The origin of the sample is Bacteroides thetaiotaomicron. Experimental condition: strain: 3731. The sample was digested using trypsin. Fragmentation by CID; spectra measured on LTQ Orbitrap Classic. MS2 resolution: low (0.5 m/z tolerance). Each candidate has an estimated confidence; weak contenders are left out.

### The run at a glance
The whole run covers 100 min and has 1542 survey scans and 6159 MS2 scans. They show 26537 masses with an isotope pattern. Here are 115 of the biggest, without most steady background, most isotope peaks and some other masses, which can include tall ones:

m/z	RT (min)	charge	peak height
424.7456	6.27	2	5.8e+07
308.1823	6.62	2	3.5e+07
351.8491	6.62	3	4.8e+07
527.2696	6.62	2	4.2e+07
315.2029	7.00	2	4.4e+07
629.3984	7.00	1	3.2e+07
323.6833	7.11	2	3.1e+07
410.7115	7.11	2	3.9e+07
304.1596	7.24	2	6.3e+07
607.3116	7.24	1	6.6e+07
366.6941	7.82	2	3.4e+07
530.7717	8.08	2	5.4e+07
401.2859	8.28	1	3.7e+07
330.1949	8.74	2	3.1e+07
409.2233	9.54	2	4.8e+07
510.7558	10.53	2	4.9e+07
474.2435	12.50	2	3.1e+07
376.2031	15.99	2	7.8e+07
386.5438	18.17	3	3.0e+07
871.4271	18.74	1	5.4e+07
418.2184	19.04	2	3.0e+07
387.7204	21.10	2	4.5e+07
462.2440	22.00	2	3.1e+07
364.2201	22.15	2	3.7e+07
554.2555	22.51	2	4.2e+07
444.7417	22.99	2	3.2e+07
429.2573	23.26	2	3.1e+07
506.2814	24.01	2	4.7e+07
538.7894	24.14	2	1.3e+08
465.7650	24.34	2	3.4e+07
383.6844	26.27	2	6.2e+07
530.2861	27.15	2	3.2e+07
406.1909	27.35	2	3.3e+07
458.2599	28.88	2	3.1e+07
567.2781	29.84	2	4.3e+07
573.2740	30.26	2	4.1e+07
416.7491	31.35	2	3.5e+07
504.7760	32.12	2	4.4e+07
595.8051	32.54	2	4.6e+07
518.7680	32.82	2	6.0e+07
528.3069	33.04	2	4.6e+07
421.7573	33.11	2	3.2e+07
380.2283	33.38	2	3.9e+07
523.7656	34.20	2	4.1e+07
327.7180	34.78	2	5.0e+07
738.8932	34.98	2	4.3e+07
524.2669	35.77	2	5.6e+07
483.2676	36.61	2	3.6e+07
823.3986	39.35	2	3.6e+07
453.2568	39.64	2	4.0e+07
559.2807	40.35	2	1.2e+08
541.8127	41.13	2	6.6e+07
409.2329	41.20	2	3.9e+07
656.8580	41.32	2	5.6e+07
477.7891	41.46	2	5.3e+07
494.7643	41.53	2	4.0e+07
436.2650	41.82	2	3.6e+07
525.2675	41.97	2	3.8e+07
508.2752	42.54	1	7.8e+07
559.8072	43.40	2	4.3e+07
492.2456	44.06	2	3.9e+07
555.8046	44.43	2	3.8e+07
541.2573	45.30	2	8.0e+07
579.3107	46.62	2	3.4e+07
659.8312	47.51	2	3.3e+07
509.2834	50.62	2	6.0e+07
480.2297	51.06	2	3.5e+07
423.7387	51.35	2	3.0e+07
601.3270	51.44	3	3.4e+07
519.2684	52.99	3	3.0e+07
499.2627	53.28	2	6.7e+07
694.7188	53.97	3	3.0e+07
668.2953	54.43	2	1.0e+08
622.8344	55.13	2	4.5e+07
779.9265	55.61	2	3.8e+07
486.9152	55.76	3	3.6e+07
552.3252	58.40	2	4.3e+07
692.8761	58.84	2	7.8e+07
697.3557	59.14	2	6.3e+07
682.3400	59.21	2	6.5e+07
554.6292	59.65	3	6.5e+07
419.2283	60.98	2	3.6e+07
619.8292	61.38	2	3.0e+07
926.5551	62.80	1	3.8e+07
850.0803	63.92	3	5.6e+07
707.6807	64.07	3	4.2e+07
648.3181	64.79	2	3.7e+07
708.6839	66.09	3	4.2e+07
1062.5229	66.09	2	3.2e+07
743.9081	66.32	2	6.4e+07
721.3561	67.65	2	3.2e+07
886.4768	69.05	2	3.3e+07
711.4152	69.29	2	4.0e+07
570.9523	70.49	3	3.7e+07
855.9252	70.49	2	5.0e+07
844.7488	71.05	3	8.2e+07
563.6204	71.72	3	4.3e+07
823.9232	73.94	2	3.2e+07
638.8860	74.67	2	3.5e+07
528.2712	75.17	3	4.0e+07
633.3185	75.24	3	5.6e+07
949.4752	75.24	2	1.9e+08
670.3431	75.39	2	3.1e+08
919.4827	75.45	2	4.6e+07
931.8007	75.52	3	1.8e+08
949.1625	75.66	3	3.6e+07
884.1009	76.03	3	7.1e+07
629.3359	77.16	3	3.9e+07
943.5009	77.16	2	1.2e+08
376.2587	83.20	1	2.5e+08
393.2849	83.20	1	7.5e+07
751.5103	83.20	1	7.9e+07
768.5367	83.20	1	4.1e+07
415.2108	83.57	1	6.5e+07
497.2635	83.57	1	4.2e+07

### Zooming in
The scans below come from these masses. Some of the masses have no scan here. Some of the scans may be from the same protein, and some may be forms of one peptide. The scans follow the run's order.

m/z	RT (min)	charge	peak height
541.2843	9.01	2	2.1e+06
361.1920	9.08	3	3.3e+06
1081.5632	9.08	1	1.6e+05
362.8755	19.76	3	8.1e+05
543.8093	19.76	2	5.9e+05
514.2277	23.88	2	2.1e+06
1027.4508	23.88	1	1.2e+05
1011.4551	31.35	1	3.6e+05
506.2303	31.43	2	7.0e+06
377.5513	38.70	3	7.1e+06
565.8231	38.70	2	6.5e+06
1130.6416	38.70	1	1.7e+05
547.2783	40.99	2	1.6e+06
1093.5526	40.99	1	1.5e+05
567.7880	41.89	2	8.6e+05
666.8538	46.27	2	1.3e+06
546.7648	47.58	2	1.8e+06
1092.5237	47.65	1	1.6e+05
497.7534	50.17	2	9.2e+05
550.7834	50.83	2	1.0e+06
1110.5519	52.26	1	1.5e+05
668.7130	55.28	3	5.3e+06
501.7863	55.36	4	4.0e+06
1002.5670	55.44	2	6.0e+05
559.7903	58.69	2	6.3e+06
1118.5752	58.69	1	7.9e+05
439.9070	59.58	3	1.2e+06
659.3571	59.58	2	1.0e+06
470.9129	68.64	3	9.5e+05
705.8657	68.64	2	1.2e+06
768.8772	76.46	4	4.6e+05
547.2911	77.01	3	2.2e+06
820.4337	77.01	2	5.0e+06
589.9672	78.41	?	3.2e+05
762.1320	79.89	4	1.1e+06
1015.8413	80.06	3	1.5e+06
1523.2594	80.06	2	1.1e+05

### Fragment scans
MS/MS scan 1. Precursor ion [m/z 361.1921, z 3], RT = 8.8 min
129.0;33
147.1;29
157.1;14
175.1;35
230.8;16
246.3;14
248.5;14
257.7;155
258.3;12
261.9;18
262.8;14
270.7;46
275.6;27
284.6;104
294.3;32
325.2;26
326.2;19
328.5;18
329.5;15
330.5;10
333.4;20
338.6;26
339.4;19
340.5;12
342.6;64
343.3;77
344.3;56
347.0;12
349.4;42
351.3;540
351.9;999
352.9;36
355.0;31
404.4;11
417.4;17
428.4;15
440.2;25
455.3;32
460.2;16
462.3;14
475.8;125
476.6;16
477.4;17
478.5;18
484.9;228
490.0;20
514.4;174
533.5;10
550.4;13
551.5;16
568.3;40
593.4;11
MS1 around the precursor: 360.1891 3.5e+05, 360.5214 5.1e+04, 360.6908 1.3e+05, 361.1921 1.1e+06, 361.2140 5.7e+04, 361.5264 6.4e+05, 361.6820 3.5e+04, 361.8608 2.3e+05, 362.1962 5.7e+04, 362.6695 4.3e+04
Explained peaks:
* 484.9 = y9^2
* 514.4 = y5
* 257.7 = y5^2
* 475.8 = y9-H2O^2
* 284.6 = b5^2
* 343.3 = y3-NH3
* 568.3 = b5
* 147.1 = y1
Proposed peptides:
1. ISHTEPGNVK, confident, 99%

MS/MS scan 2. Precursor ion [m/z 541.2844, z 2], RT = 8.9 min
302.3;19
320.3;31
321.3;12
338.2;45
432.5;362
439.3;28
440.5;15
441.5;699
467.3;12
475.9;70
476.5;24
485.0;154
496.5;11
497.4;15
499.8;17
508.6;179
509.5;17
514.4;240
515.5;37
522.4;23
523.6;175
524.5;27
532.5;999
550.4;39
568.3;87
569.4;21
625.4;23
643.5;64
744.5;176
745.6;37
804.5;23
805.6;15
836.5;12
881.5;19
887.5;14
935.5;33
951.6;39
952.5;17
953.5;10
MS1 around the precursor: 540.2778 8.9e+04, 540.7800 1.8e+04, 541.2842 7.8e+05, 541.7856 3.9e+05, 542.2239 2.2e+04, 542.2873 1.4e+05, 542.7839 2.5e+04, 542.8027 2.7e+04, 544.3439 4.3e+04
The same neutral mass as scan 1, in a different charge state and at about the same time. Shared peaks include that scan's b5, y5 and y9^2.
Explained peaks:
* 532.5 = p-H2O^2
* 441.5 = y8^2
* 432.5 = y8-H2O^2
* 514.4 = y5
* 744.5 = y7
* 485.0 = y9^2
* 568.3 = b5
* 475.9 = y9-H2O^2
* 643.5 = y6
* 338.2 = b3
* 550.4 = b5-H2O
* 951.6 = y9-NH3
* 515.5 = y5 isotope
* 745.6 = y7 isotope
* 935.5 = b9
* 320.3 = b3-H2O
* 439.3 = b4
* 625.4 = y6-H2O
* 569.4 = b5 isotope
* 952.5 = y9-NH3 isotope
* 836.5 = b8
Proposed peptides:
1. ISHTEPGNVK, confident, 99%

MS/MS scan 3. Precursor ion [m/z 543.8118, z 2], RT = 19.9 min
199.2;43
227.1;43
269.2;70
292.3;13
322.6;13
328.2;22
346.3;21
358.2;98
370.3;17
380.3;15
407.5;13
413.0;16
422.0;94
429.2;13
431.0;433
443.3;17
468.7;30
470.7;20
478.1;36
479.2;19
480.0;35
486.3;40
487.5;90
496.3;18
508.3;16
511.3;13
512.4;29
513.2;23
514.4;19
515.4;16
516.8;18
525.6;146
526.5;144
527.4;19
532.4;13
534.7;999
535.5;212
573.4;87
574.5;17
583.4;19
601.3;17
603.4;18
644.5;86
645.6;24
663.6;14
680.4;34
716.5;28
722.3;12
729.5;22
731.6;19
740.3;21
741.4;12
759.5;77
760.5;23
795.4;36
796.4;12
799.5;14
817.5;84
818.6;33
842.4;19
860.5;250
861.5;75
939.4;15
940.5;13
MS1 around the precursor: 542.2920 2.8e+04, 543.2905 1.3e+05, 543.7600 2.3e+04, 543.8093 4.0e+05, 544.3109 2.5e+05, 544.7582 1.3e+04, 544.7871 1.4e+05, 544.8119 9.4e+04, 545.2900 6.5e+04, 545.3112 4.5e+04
Explained peaks:
* 534.7 = p-H2O^2
* 431.0 = y9^2
* 860.5 = y9
* 358.2 = y4
* 422.0 = y9-H2O^2
* 487.5 = y10^2
* 573.4 = y6
* 644.5 = y7
* 759.5 = y8
* 861.5 = y9 isotope
* 199.2 = a2
* 645.6 = y7 isotope
* 760.5 = y8 isotope
* 328.2 = b3
* 729.5 = b7
* 574.5 = y6 isotope
Proposed peptides:
1. LLTDASKPGGK, confident, 99%

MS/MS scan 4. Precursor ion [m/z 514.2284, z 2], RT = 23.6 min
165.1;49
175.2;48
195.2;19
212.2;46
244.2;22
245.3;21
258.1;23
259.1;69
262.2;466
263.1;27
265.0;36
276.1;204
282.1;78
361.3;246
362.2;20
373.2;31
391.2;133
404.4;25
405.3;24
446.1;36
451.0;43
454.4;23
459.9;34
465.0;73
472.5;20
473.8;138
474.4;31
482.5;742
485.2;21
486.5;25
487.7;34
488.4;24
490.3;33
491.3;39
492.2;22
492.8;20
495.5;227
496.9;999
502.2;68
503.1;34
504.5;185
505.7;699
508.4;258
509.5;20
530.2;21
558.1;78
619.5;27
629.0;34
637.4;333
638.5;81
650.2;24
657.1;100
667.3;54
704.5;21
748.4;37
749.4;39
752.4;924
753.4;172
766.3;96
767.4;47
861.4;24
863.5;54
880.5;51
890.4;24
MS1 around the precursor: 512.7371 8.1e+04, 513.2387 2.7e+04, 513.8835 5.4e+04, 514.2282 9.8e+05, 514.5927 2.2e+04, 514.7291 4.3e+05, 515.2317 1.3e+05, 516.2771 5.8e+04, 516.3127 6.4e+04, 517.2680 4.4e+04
Explained peaks:
* 752.4 = y6
* 505.7 = p-H2O^2
* 262.2 = y2
* 637.4 = y5
* 508.4 = y4
* 361.3 = y3
* 276.1 = b2
* 753.4 = y6 isotope
* 391.2 = b3
* 766.3 = b6
* 638.5 = y5 isotope
* 259.1 = b2-NH3
* 502.2 = b4-H2O
* 863.5 = y7-NH3
* 667.3 = b5
* 880.5 = y7
* 175.2 = y1
* 767.4 = b6 isotope
* 749.4 = b6-NH3
* 748.4 = b6-H2O
* 490.3 = y4-H2O
* 373.2 = b3-H2O
* 619.5 = y5-H2O
* 650.2 = b5-NH3
* 258.1 = b2-H2O
* 244.2 = y2-H2O
* 362.2 = y3 isotope
* 509.5 = y4 isotope
Proposed peptides:
1. M(+15.99)QDEFVSR, confident, 99%

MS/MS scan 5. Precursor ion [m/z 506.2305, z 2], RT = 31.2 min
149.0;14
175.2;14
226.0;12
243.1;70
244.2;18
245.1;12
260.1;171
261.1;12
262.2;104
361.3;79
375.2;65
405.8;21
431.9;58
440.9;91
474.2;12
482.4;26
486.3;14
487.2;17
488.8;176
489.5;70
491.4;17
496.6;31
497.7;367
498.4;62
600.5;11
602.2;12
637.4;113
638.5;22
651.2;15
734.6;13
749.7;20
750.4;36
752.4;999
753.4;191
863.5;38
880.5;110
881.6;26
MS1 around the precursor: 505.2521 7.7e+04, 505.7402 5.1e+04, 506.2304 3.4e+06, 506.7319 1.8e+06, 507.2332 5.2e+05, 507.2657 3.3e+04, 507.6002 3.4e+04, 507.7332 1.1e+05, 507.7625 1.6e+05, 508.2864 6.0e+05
Against scan 4, the neutral mass is about 16.00 Da lighter. The peaks in common include that scan's y1, y2, y3, y5, y6 and y7. Moved by the same mass: scan 4's b2 to 260.1, b3 to 375.2, b6 to 750.4.
Explained peaks:
* 752.4 = y6
* 753.4 = y6 isotope
* 260.1 = b2
* 637.4 = y5
* 880.5 = y7
* 262.2 = y2
* 440.9 = y7^2
* 361.3 = y3
* 243.1 = b2-NH3
* 375.2 = b3
* 431.9 = y7-H2O^2
* 863.5 = y7-NH3
* 750.4 = b6
* 881.6 = y7 isotope
* 638.5 = y5 isotope
* 175.2 = y1
* 486.3 = b4-H2O
Proposed peptides:
1. MQDEFVSR, confident, 99%

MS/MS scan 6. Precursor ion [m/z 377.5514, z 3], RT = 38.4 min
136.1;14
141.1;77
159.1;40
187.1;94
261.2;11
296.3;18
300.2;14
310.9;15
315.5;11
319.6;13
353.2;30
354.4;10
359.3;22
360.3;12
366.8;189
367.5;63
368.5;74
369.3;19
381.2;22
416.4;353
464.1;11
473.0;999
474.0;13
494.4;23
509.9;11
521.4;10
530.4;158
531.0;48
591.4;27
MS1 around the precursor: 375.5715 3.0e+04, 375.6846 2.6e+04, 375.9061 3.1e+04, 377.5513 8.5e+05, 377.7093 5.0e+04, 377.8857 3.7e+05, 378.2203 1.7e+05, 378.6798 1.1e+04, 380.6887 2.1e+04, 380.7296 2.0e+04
Explained peaks:
* 473.0 = y8^2
* 416.4 = y7^2
* 366.8 = y6^2
* 530.4 = y9^2
* 187.1 = b2
* 159.1 = a2
* 381.2 = b4-H2O
* 359.3 = y3-NH3
Proposed peptides:
1. ADIVNEITKK, fairly confident, 90%

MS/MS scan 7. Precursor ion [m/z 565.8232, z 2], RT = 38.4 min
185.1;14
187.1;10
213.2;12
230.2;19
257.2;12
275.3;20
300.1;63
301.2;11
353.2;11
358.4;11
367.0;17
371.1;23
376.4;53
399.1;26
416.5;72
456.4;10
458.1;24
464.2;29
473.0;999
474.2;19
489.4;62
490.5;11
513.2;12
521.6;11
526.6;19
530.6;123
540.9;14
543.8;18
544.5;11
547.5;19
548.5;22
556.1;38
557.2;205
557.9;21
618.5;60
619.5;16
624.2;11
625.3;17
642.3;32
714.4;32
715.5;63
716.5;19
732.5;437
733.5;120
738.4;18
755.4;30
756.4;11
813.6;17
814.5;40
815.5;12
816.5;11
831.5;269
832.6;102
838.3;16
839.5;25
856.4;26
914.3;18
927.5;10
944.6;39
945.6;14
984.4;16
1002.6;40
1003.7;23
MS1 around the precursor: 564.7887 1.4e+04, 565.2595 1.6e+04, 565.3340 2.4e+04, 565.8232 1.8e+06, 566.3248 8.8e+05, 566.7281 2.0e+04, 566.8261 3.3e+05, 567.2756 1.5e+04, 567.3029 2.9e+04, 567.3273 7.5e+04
The same neutral mass as scan 6, at another charge and at about the same time. The peaks in common include scan 6's y7^2, y8^2 and y9^2.
Explained peaks:
* 473.0 = y8^2
* 732.5 = y6
* 831.5 = y7
* 530.6 = y9^2
* 733.5 = y6 isotope
* 832.6 = y7 isotope
* 416.5 = y7^2
* 300.1 = b3
* 715.5 = y6-NH3
* 489.4 = y4
* 618.5 = y5
* 376.4 = y3
* 814.5 = y7-NH3
* 944.6 = y8
* 714.4 = y6-H2O
* 642.3 = b6
* 755.4 = b7
* 399.1 = b4
* 856.4 = b8
* 839.5 = b8-NH3
* 371.1 = a4
* 275.3 = y2
* 716.5 = y6-NH3 isotope
* 619.5 = y5 isotope
* 945.6 = y8 isotope
* 815.5 = y7-NH3 isotope
* 490.5 = y4 isotope
* 756.4 = b7 isotope
Proposed peptides:
1. ADIVNEITKK, confident, 99%

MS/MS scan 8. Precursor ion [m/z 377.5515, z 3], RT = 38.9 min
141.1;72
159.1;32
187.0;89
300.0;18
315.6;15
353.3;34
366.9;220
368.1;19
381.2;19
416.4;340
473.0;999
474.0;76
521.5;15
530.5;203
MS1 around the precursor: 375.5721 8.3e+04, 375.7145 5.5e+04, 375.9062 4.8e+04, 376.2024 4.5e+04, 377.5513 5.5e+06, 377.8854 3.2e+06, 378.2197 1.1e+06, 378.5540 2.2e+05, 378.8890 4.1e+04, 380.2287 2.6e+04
The same precursor as scan 6. Shared peaks include that scan's b2, y6^2, y7^2, y8^2 and y9^2.
Explained peaks:
* 473.0 = y8^2
* 416.4 = y7^2
* 366.9 = y6^2
* 530.5 = y9^2
* 187.0 = b2
* 159.1 = a2
Proposed peptides:
1. ADIVNEITKK, fairly confident, 90%

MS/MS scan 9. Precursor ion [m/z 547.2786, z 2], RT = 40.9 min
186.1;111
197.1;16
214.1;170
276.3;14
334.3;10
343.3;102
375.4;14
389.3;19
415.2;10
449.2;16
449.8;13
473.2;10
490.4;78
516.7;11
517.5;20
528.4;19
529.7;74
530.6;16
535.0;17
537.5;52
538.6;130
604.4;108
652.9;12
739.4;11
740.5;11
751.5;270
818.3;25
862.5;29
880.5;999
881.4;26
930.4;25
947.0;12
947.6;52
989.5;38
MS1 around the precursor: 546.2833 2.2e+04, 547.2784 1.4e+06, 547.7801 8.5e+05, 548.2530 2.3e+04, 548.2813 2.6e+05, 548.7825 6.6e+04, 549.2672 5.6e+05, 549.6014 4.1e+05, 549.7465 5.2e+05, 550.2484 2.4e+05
Explained peaks:
* 880.5 = y7
* 751.5 = y6
* 214.1 = b2
* 538.6 = p-H2O^2
* 186.1 = a2
* 604.4 = y5
* 343.3 = b3
* 490.4 = b4
* 947.6 = b8
* 862.5 = y7-H2O
* 881.4 = y7 isotope
* 818.3 = b7
* 930.4 = b8-NH3
Proposed peptides:
1. NVEFSQLEK, confident, 99%

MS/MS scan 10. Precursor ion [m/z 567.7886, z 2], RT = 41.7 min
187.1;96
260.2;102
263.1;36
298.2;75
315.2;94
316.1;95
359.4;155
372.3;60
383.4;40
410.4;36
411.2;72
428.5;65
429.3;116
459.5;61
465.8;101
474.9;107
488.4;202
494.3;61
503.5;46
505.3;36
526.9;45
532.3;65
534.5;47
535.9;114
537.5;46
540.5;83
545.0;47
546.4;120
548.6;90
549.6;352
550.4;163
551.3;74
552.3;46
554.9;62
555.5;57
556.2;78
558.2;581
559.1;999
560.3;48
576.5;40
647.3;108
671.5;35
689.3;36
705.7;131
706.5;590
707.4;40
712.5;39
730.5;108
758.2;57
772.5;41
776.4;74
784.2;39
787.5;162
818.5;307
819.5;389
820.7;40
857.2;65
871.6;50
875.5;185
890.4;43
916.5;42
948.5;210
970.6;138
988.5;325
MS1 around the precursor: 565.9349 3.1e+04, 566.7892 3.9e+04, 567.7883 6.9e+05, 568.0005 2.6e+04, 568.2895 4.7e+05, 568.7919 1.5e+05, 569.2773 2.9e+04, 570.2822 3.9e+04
Explained peaks:
* 559.1 = p-H2O^2
* 706.5 = y6
* 819.5 = y7
* 988.5 = b9
* 948.5 = y8
* 488.4 = y4
* 875.5 = b8
* 359.4 = y3
* 970.6 = b9-H2O
* 429.3 = b4
* 647.3 = b6
* 474.9 = y8^2
* 260.2 = y2
* 465.8 = y8-H2O^2
* 187.1 = b2
* 316.1 = b3
* 298.2 = b3-H2O
* 776.4 = b7
* 411.2 = b4-H2O
* 532.3 = y9^2
* 758.2 = b7-H2O
* 707.4 = y6 isotope
* 410.4 = y7^2
Proposed peptides:
1. ADELM(+15.99)AEVLK, confident, 99%

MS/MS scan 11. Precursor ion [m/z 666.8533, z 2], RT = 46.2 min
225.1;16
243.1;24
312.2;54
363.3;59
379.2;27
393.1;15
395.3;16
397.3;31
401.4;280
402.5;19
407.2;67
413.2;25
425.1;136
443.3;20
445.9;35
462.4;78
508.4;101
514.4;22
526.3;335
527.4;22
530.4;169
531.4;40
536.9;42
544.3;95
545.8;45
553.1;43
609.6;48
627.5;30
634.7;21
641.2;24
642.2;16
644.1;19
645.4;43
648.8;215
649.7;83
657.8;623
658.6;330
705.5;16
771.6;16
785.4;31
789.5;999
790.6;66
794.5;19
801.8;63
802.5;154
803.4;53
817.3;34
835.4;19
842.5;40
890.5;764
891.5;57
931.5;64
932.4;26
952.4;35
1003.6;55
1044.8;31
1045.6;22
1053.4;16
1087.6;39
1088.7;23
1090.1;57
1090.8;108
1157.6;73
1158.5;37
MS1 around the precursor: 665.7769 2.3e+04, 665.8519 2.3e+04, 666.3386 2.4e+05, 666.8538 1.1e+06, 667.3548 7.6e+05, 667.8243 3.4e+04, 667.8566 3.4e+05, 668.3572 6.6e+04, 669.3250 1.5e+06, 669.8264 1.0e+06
Explained peaks:
* 789.5 = y7
* 890.5 = y8
* 657.8 = p-H2O^2
* 526.3 = b5-H2O
* 425.1 = b4-H2O
* 1090.8 = y10
* 544.3 = b5
* 462.4 = y4
* 790.6 = y7 isotope
* 363.3 = y3
* 891.5 = y8 isotope
* 1003.6 = y9
* 312.2 = b3-H2O
* 952.4 = b9-H2O
* 445.9 = y8^2
* 243.1 = b2
* 527.4 = b5-H2O isotope
* 443.3 = b4
Proposed peptides:
1. ELSITPTEVTSR, confident, 99%

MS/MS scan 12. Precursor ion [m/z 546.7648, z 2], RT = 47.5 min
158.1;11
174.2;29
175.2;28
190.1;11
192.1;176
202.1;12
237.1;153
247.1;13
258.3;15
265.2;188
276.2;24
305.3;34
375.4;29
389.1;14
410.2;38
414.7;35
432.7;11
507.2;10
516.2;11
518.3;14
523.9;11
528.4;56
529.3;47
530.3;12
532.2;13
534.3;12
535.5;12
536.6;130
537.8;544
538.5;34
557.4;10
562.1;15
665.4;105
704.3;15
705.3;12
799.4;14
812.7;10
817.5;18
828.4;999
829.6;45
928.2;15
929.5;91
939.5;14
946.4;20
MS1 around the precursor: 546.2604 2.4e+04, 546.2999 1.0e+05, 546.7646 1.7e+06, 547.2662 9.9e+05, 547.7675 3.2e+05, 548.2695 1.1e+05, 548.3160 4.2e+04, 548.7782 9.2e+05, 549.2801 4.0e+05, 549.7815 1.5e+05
Explained peaks:
* 828.4 = y6
* 537.8 = p-H2O^2
* 265.2 = b2
* 237.1 = a2
* 665.4 = y5
* 929.5 = y7
* 829.6 = y6 isotope
* 410.2 = b3-H2O
* 414.7 = y6^2
* 276.2 = y2
* 946.4 = b7
Proposed peptides:
1. YTYEFIEK, confident, 99%

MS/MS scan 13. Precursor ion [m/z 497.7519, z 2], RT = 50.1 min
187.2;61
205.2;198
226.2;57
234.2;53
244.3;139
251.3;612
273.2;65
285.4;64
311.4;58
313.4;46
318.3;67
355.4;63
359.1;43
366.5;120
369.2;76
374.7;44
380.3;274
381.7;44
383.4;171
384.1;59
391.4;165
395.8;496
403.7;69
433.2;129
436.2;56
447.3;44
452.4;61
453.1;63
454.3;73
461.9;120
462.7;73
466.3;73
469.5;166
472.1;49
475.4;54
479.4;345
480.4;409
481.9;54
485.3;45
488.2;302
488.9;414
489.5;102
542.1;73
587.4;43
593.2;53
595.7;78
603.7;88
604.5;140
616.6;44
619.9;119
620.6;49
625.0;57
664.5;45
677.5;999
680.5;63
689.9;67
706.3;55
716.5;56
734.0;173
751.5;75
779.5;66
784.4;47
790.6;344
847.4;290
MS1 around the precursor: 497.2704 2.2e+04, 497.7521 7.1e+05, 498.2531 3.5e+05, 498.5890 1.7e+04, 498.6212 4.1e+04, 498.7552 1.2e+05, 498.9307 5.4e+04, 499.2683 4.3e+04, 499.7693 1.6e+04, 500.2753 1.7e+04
Explained peaks:
* 677.5 = y6
* 395.8 = y7^2
* 488.9 = p-H2O^2
* 790.6 = y7
* 847.4 = y8
* 205.2 = b2
* 391.4 = y3
* 604.5 = b6
* 244.3 = y2
* 751.5 = b7
* 318.3 = b3
* 187.2 = b2-H2O
* 587.4 = b6-NH3
Proposed peptides:
1. FGIGNDFPK, confident, 99%

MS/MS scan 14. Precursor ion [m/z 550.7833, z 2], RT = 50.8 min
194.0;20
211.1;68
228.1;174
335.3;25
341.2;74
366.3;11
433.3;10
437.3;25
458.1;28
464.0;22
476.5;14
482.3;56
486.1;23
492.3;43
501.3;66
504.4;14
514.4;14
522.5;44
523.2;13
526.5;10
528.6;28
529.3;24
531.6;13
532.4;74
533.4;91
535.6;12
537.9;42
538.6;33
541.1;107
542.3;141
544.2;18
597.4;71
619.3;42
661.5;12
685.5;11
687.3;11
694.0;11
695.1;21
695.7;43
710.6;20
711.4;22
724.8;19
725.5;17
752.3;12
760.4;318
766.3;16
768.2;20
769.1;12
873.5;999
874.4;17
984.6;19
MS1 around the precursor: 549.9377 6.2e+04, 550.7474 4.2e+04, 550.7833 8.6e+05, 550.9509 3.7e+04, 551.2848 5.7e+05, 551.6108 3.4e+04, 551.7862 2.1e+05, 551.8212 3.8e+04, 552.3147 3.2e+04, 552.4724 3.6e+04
Explained peaks:
* 873.5 = y7
* 760.4 = y6
* 228.1 = b2
* 341.2 = b3
* 597.4 = y5
* 211.1 = b2-NH3
* 501.3 = y8^2
* 482.3 = y4
* 619.3 = b5
* 335.3 = y3
* 437.3 = y7^2
* 874.4 = y7 isotope
Proposed peptides:
1. VQLYDFSTK, confident, 99%

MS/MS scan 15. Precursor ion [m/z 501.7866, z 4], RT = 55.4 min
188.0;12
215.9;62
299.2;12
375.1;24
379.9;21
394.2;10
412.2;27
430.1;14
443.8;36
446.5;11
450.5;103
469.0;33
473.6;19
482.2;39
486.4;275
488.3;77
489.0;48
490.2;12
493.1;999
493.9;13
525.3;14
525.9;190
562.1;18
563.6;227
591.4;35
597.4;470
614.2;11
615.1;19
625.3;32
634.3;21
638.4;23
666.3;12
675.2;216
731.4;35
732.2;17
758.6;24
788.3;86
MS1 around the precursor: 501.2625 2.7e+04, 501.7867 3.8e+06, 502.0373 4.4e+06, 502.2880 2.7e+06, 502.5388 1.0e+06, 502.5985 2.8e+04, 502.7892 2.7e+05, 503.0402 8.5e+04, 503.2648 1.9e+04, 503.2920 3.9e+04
Explained peaks:
* 493.1 = y9^2
* 597.4 = y16^3
* 563.6 = y15^3
* 675.2 = y12^2
* 525.9 = y14^3
* 450.5 = y12^3
* 788.3 = y14^2
* 488.3 = y13^3
* 731.4 = y13^2
* 375.1 = y10^3
* 758.6 = y7
* 638.4 = b6-H2O
* 379.9 = y7^2
Proposed peptides:
1. NTTIIIPEHNIPAFKPAK, fairly confident, 90%

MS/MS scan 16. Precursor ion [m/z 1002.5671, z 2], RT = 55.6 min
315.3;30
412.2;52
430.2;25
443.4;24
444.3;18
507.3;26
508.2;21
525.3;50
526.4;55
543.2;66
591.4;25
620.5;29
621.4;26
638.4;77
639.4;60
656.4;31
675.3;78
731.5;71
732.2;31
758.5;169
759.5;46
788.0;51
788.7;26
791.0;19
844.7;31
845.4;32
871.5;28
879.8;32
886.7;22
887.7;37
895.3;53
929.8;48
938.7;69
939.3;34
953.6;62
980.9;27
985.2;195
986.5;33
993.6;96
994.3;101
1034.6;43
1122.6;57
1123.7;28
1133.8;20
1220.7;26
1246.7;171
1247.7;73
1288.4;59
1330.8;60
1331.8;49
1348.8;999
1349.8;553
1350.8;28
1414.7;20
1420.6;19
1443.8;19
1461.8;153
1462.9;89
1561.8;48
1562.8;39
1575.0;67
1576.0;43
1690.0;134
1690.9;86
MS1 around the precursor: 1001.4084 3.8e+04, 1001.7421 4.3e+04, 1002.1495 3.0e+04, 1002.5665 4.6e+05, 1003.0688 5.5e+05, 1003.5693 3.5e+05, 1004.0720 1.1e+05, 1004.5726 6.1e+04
The same neutral mass as scan 15, at another charge and at about the same time. The peaks in common include that scan's y7, y13^2 and y14^2.
Explained peaks:
* 1348.8 = y12
* 1349.8 = y12 isotope
* 1246.7 = b11
* 758.5 = y7
* 1461.8 = y13
* 1690.0 = b15
* 994.3 = p-NH3^2
* 993.6 = p-H2O^2
* 1462.9 = y13 isotope
* 1690.9 = b15 isotope
* 638.4 = b6-H2O
* 1247.7 = b11 isotope
* 731.5 = y13^2
* 1575.0 = y14
* 543.2 = b5
* 1330.8 = y12-H2O
* 1122.6 = y10
* 526.4 = b5-NH3
* 412.2 = b4-H2O
* 788.0 = y14^2
* 525.3 = b5-H2O
* 1561.8 = b14
* 759.5 = y7 isotope
* 1576.0 = y14 isotope
* 1562.8 = b14 isotope
* 656.4 = b6
* 315.3 = y3
* 1123.7 = y10 isotope
* 871.5 = y8
* 430.2 = b4
* 443.4 = y4
* 1414.7 = b13
* 1443.8 = y13-H2O
Proposed peptides:
1. NTTIIIPEHNIPAFKPAK, confident, 99%

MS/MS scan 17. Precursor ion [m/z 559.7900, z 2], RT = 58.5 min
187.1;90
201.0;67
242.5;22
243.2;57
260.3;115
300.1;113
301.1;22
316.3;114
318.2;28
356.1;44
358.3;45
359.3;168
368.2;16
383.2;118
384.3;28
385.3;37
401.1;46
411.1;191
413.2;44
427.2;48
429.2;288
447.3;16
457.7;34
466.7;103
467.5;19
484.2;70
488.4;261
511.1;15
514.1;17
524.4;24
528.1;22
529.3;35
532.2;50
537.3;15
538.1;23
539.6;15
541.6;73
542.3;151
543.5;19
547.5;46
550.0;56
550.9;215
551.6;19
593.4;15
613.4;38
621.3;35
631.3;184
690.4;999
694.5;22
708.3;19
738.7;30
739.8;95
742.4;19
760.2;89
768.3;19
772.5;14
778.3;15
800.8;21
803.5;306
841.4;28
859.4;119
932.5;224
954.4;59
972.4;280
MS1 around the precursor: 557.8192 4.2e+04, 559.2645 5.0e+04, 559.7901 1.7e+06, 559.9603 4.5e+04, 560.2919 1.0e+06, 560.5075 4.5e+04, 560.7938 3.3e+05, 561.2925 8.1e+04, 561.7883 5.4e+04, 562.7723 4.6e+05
Against scan 10, this peptide measures about 16.00 Da lighter. Recurring here: that scan's b2, b3, b4, y2, y3 and y4. Shifted by that mass: that scan's b6 to 631.3, b7 to 760.2, b8 to 859.4, b9 to 972.4, y6 to 690.4.
Explained peaks:
* 690.4 = y6
* 803.5 = y7
* 429.2 = b4
* 972.4 = b9
* 488.4 = y4
* 932.5 = y8
* 550.9 = p-H2O^2
* 411.1 = b4-H2O
* 631.3 = b6
* 359.3 = y3
* 542.3 = b5-H2O
* 859.4 = b8
* 260.3 = y2
* 316.3 = b3
* 466.7 = y8^2
* 187.1 = b2
* 760.2 = b7
* 243.2 = y2-NH3
* 401.1 = a4
* 613.4 = b6-H2O
* 841.4 = b8-H2O
* 524.4 = y9^2
* 742.4 = b7-H2O
Proposed peptides:
1. ADELMAEVLK, confident, 99%

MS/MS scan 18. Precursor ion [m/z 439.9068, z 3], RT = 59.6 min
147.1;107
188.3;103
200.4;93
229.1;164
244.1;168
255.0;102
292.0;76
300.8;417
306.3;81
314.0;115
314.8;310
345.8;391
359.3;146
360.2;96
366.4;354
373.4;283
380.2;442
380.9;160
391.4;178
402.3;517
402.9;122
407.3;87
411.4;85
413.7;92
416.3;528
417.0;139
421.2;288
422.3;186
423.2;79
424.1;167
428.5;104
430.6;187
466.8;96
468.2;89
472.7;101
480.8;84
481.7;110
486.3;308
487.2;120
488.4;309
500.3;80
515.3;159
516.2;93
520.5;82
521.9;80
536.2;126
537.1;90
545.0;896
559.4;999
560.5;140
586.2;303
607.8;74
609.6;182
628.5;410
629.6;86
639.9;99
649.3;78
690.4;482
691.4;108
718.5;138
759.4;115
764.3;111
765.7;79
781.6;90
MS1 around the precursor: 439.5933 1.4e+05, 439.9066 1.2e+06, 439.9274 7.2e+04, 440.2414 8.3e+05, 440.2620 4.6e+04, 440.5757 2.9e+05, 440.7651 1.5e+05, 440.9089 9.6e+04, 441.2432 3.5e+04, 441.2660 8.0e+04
Against scan 17, this peptide measures about 199.13 Da heavier. The peaks in common include scan 17's y3, y4, y6 and y8^2. Shifted by that mass: scan 17's b3 to 515.3 (b5 here), b4 to 628.5 (b6 here).
Explained peaks:
* 559.4 = y5
* 402.3 = y7^2
* 690.4 = y6
* 380.2 = b7^2
* 628.5 = b6
* 345.8 = y6^2
* 314.8 = b6^2
* 488.4 = y4
* 586.2 = b11^2
* 515.3 = b5
* 359.3 = y3
* 560.5 = y5 isotope
* 759.4 = b7
* 691.4 = y6 isotope
* 147.1 = y1
* 466.8 = y8^2
* 629.6 = b6 isotope
Proposed peptides:
1. AKADELMAEVLK, confident, 99%

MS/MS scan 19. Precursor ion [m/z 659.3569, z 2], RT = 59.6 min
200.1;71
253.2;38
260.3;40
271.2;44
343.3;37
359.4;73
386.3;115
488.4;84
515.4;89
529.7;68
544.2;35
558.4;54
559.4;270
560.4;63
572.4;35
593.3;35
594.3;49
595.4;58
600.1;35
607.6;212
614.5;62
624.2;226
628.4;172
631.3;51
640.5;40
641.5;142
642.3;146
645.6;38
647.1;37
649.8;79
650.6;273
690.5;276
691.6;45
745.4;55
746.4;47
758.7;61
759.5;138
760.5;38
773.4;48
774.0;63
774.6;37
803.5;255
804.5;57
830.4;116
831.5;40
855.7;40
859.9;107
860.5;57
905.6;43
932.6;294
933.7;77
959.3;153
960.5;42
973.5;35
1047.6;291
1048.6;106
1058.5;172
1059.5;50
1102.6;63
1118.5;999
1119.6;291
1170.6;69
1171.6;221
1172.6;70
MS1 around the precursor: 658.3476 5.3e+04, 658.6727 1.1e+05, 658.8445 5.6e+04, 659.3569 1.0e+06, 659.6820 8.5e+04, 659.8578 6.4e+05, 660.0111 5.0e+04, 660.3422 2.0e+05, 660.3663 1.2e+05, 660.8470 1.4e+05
The same neutral mass as scan 18, in a different charge state and at about the same time. Recurring here: scan 18's b5, b6, b7, y3, y4, y5 and y6.
Explained peaks:
* 1118.5 = y10
* 932.6 = y8
* 1047.6 = y9
* 1119.6 = y10 isotope
* 690.5 = y6
* 650.6 = p-H2O^2
* 559.4 = y5
* 803.5 = y7
* 624.2 = y11^2
* 1171.6 = b11
* 628.4 = b6
* 1058.5 = b10
* 959.3 = b9
* 759.5 = b7
* 830.4 = b8
* 386.3 = b4
* 1048.6 = y9 isotope
* 515.4 = b5
* 488.4 = y4
* 933.7 = y8 isotope
* 359.4 = y3
* 200.1 = b2
* 1172.6 = b11 isotope
* 560.4 = y5 isotope
* 804.5 = y7 isotope
* 1059.5 = b10 isotope
* 691.6 = y6 isotope
* 271.2 = b3
* 960.5 = b9 isotope
* 831.5 = b8 isotope
* 260.3 = y2
* 760.5 = b7 isotope
* 253.2 = b3-H2O
Proposed peptides:
1. AKADELMAEVLK, confident, 99%

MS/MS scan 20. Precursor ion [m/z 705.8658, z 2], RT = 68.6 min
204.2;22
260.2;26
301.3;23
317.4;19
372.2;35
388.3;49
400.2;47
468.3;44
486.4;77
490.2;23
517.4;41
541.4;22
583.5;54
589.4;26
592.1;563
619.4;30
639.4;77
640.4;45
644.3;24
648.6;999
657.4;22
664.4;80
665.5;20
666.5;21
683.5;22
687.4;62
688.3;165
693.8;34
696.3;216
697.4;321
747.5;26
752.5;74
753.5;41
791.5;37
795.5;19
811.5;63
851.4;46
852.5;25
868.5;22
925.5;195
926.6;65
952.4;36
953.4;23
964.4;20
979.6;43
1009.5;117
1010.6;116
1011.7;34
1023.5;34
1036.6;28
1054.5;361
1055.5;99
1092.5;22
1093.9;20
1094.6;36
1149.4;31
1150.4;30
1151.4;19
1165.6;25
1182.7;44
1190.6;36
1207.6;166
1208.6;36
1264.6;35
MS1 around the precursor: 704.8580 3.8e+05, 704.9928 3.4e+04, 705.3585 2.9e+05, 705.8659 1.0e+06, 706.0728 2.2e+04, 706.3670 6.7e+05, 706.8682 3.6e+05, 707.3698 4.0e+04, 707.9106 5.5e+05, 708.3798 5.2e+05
Explained peaks:
* 648.6 = y11^2
* 592.1 = y10^2
* 1054.5 = y9
* 697.4 = p-H2O^2
* 925.5 = y8
* 1207.6 = b10
* 1055.5 = y9 isotope
* 664.4 = y6
* 486.4 = b4
* 926.6 = y8 isotope
* 811.5 = y7
* 388.3 = y4
* 468.3 = b4-H2O
* 1182.7 = y10
* 517.4 = y5
* 1190.6 = b10-NH3
* 1094.6 = b9
* 1208.6 = b10 isotope
* 1264.6 = b11
* 1023.5 = b8
* 1036.6 = y9-H2O
* 747.5 = b6
* 1165.6 = y10-NH3
* 204.2 = y2
* 665.5 = y6 isotope
* 317.4 = y3
Proposed peptides:
1. DLKENFFEAIGK, confident, 99%

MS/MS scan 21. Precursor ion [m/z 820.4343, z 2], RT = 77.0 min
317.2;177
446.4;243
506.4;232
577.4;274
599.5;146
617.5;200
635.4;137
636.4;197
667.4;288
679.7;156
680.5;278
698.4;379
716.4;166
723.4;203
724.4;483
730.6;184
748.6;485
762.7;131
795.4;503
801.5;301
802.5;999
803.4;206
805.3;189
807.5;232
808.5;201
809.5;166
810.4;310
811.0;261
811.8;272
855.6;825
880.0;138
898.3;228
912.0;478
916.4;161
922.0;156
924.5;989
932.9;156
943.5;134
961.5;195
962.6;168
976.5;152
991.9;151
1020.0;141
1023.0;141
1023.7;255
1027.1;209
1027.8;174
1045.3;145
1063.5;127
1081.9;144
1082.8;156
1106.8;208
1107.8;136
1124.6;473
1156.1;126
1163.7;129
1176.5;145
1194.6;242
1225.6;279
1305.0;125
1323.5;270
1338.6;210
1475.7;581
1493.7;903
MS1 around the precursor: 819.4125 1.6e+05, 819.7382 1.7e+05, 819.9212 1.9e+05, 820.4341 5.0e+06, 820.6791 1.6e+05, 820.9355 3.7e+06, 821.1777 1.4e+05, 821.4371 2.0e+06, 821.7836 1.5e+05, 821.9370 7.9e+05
Explained peaks:
* 924.5 = y8
* 1493.7 = b14
* 1475.7 = b14-H2O
* 795.4 = y7
* 724.4 = y6
* 1124.6 = y10
* 698.4 = b7-H2O
* 1225.6 = y11
* 577.4 = y5
* 811.8 = p-H2O^2
* 1023.7 = y9
* 446.4 = y4
* 1194.6 = b11
* 1338.6 = y12
* 617.5 = b6
* 317.2 = y3
* 716.4 = b7
* 916.4 = b9
* 599.5 = b6-H2O
* 1063.5 = b10
Proposed peptides:
1. TTVLTTVEAFMEAVK, confident, 99%

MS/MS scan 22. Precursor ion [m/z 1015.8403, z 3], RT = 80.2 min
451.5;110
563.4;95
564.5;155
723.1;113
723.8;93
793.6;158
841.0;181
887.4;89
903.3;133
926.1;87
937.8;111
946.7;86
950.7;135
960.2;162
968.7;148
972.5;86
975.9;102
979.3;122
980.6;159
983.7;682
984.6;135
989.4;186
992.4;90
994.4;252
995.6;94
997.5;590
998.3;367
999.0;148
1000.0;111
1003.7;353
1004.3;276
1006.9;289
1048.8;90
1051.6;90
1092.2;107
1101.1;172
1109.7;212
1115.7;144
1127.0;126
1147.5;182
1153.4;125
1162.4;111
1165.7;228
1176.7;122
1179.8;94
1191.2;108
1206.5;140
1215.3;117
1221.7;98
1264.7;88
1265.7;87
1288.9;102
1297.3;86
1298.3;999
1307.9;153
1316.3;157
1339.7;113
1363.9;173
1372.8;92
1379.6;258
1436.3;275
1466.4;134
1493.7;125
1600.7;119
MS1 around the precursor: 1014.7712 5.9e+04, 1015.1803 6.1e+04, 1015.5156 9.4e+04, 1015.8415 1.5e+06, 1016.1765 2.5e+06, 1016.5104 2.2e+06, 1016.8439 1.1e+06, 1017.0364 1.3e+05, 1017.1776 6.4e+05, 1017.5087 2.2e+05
Explained peaks:
* 1298.3 = b24^2
* 1003.7 = b19-H2O^2
* 1436.3 = b26^2
* 1379.6 = b25^2
* 1165.7 = y20^2
* 1101.1 = y19^2
* 960.2 = b18-H2O^2
* 793.6 = y6
* 1316.3 = y23^2
* 1127.0 = b21^2
* 1493.7 = b14
* 1176.7 = b11-H2O
* 1215.3 = y21^2
* 1372.8 = y24^2
* 992.4 = y17^2
Proposed peptides:
1. TTVLTTVEAFMEAVKDSLSNDENVYLR, confident, 99%

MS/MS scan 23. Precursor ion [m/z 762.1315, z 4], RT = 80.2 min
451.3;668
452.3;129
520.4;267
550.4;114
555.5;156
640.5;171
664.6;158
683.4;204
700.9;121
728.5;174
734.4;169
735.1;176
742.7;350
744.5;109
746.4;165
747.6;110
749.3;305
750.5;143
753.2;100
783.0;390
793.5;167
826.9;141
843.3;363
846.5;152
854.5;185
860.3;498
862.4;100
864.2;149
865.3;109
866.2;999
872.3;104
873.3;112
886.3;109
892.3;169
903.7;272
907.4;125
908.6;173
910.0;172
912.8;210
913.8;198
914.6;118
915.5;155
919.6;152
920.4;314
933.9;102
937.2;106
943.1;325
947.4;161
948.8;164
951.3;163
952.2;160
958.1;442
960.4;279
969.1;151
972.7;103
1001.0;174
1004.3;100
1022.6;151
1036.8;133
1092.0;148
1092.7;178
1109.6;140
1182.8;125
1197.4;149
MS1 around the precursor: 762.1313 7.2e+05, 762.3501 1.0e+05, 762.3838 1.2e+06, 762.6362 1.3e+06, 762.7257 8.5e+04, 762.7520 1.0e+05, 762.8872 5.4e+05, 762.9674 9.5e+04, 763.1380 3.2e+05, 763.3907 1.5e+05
Explained peaks:
* 451.3 = y3
* 908.6 = y7
* 793.5 = y6
* 664.6 = y5
* 555.5 = y9^2
* 969.1 = b18^2
* 1022.6 = y8
* 1109.6 = y9
* 452.3 = y3 isotope
* 550.4 = y4
Proposed peptides:
1. TTVLTTVEAFMEAVKDSLSNDENVYLR, confident, 99%

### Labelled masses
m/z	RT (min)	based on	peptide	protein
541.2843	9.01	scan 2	ISHTEPGNVK	Uncharacterized protein (A0A139JW73)
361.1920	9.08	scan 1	ISHTEPGNVK	Uncharacterized protein (A0A139JW73)
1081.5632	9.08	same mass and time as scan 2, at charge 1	ISHTEPGNVK	Uncharacterized protein (A0A139JW73)
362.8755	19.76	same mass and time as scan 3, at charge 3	LLTDASKPGGK	DUF4292 domain-containing protein (A0AAW4ZB31)
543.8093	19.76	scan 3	LLTDASKPGGK	DUF4292 domain-containing protein (A0AAW4ZB31)
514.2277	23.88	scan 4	M(+15.99)QDEFVSR	Uncharacterized protein (A0A139JW73)
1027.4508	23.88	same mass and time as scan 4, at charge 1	M(+15.99)QDEFVSR	Uncharacterized protein (A0A139JW73)
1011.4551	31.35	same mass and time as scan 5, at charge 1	MQDEFVSR	Uncharacterized protein (A0A139JW73)
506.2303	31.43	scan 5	MQDEFVSR	Uncharacterized protein (A0A139JW73)
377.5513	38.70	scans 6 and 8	ADIVNEITKK	hup1
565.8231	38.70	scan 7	ADIVNEITKK	hup1
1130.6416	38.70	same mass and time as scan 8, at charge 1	ADIVNEITKK	hup1
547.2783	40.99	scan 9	NVEFSQLEK	DUF4292 domain-containing protein (A0AAW4ZB31)
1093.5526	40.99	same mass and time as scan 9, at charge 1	NVEFSQLEK	DUF4292 domain-containing protein (A0AAW4ZB31)
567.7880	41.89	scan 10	ADELM(+15.99)AEVLK	Uncharacterized protein (A0A139JW73)
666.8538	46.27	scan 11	ELSITPTEVTSR	DUF4292 domain-containing protein (A0AAW4ZB31)
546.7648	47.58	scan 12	YTYEFIEK	Flavin reductase family protein (A0AA46UA24)
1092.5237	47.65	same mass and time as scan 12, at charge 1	YTYEFIEK	Flavin reductase family protein (A0AA46UA24)
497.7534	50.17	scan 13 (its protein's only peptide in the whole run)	FGIGNDFPK	pth (rests on one peptide)
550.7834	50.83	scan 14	VQLYDFSTK	DUF4292 domain-containing protein (A0AAW4ZB31)
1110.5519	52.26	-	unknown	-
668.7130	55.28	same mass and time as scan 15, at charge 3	NTTIIIPEHNIPAFKPAK	hup1
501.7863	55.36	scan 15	NTTIIIPEHNIPAFKPAK	hup1
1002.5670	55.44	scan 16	NTTIIIPEHNIPAFKPAK	hup1
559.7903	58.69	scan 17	ADELMAEVLK	Uncharacterized protein (A0A139JW73)
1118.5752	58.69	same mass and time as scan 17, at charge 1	ADELMAEVLK	Uncharacterized protein (A0A139JW73)
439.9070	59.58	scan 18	AKADELMAEVLK	Uncharacterized protein (A0A139JW73)
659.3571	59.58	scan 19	AKADELMAEVLK	Uncharacterized protein (A0A139JW73)
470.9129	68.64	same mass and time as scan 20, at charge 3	DLKENFFEAIGK	Flavin reductase family protein (A0AA46UA24)
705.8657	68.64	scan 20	DLKENFFEAIGK	Flavin reductase family protein (A0AA46UA24)
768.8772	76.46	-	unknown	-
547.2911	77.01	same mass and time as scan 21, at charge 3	TTVLTTVEAFMEAVK	hup1
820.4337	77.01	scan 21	TTVLTTVEAFMEAVK	hup1
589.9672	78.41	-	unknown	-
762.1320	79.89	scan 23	TTVLTTVEAFMEAVKDSLSNDENVYLR	hup1
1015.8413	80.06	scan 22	TTVLTTVEAFMEAVKDSLSNDENVYLR	hup1
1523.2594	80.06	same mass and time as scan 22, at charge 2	TTVLTTVEAFMEAVKDSLSNDENVYLR	hup1

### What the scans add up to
- Scans 1, 2, 4, 5, 10, 17, 18 and 19: 4 peptides of Uncharacterized protein (BatF92_15170, A0A139JW73). These scans cover residues 35-64 of its 89 residues.
- Scans 3, 9, 11 and 14: 4 peptides of DUF4292 domain-containing protein (K0H07_27700, A0AAW4ZB31). These scans cover residues 119-138 and 156-176 of its 193 residues.
- Scans 6, 7, 8, 15, 16, 21, 22 and 23: 4 peptides of Integration host factor subunit beta (hup1, A0A0P0F3K5). These scans cover residues 4-13, 19-45 and 66-83 of its 91 residues.
- Scans 12 and 20: 2 peptides of Flavin reductase family protein (KQP59_22565, A0AA46UA24). These scans cover residues 8-19 and 60-67 of its 169 residues.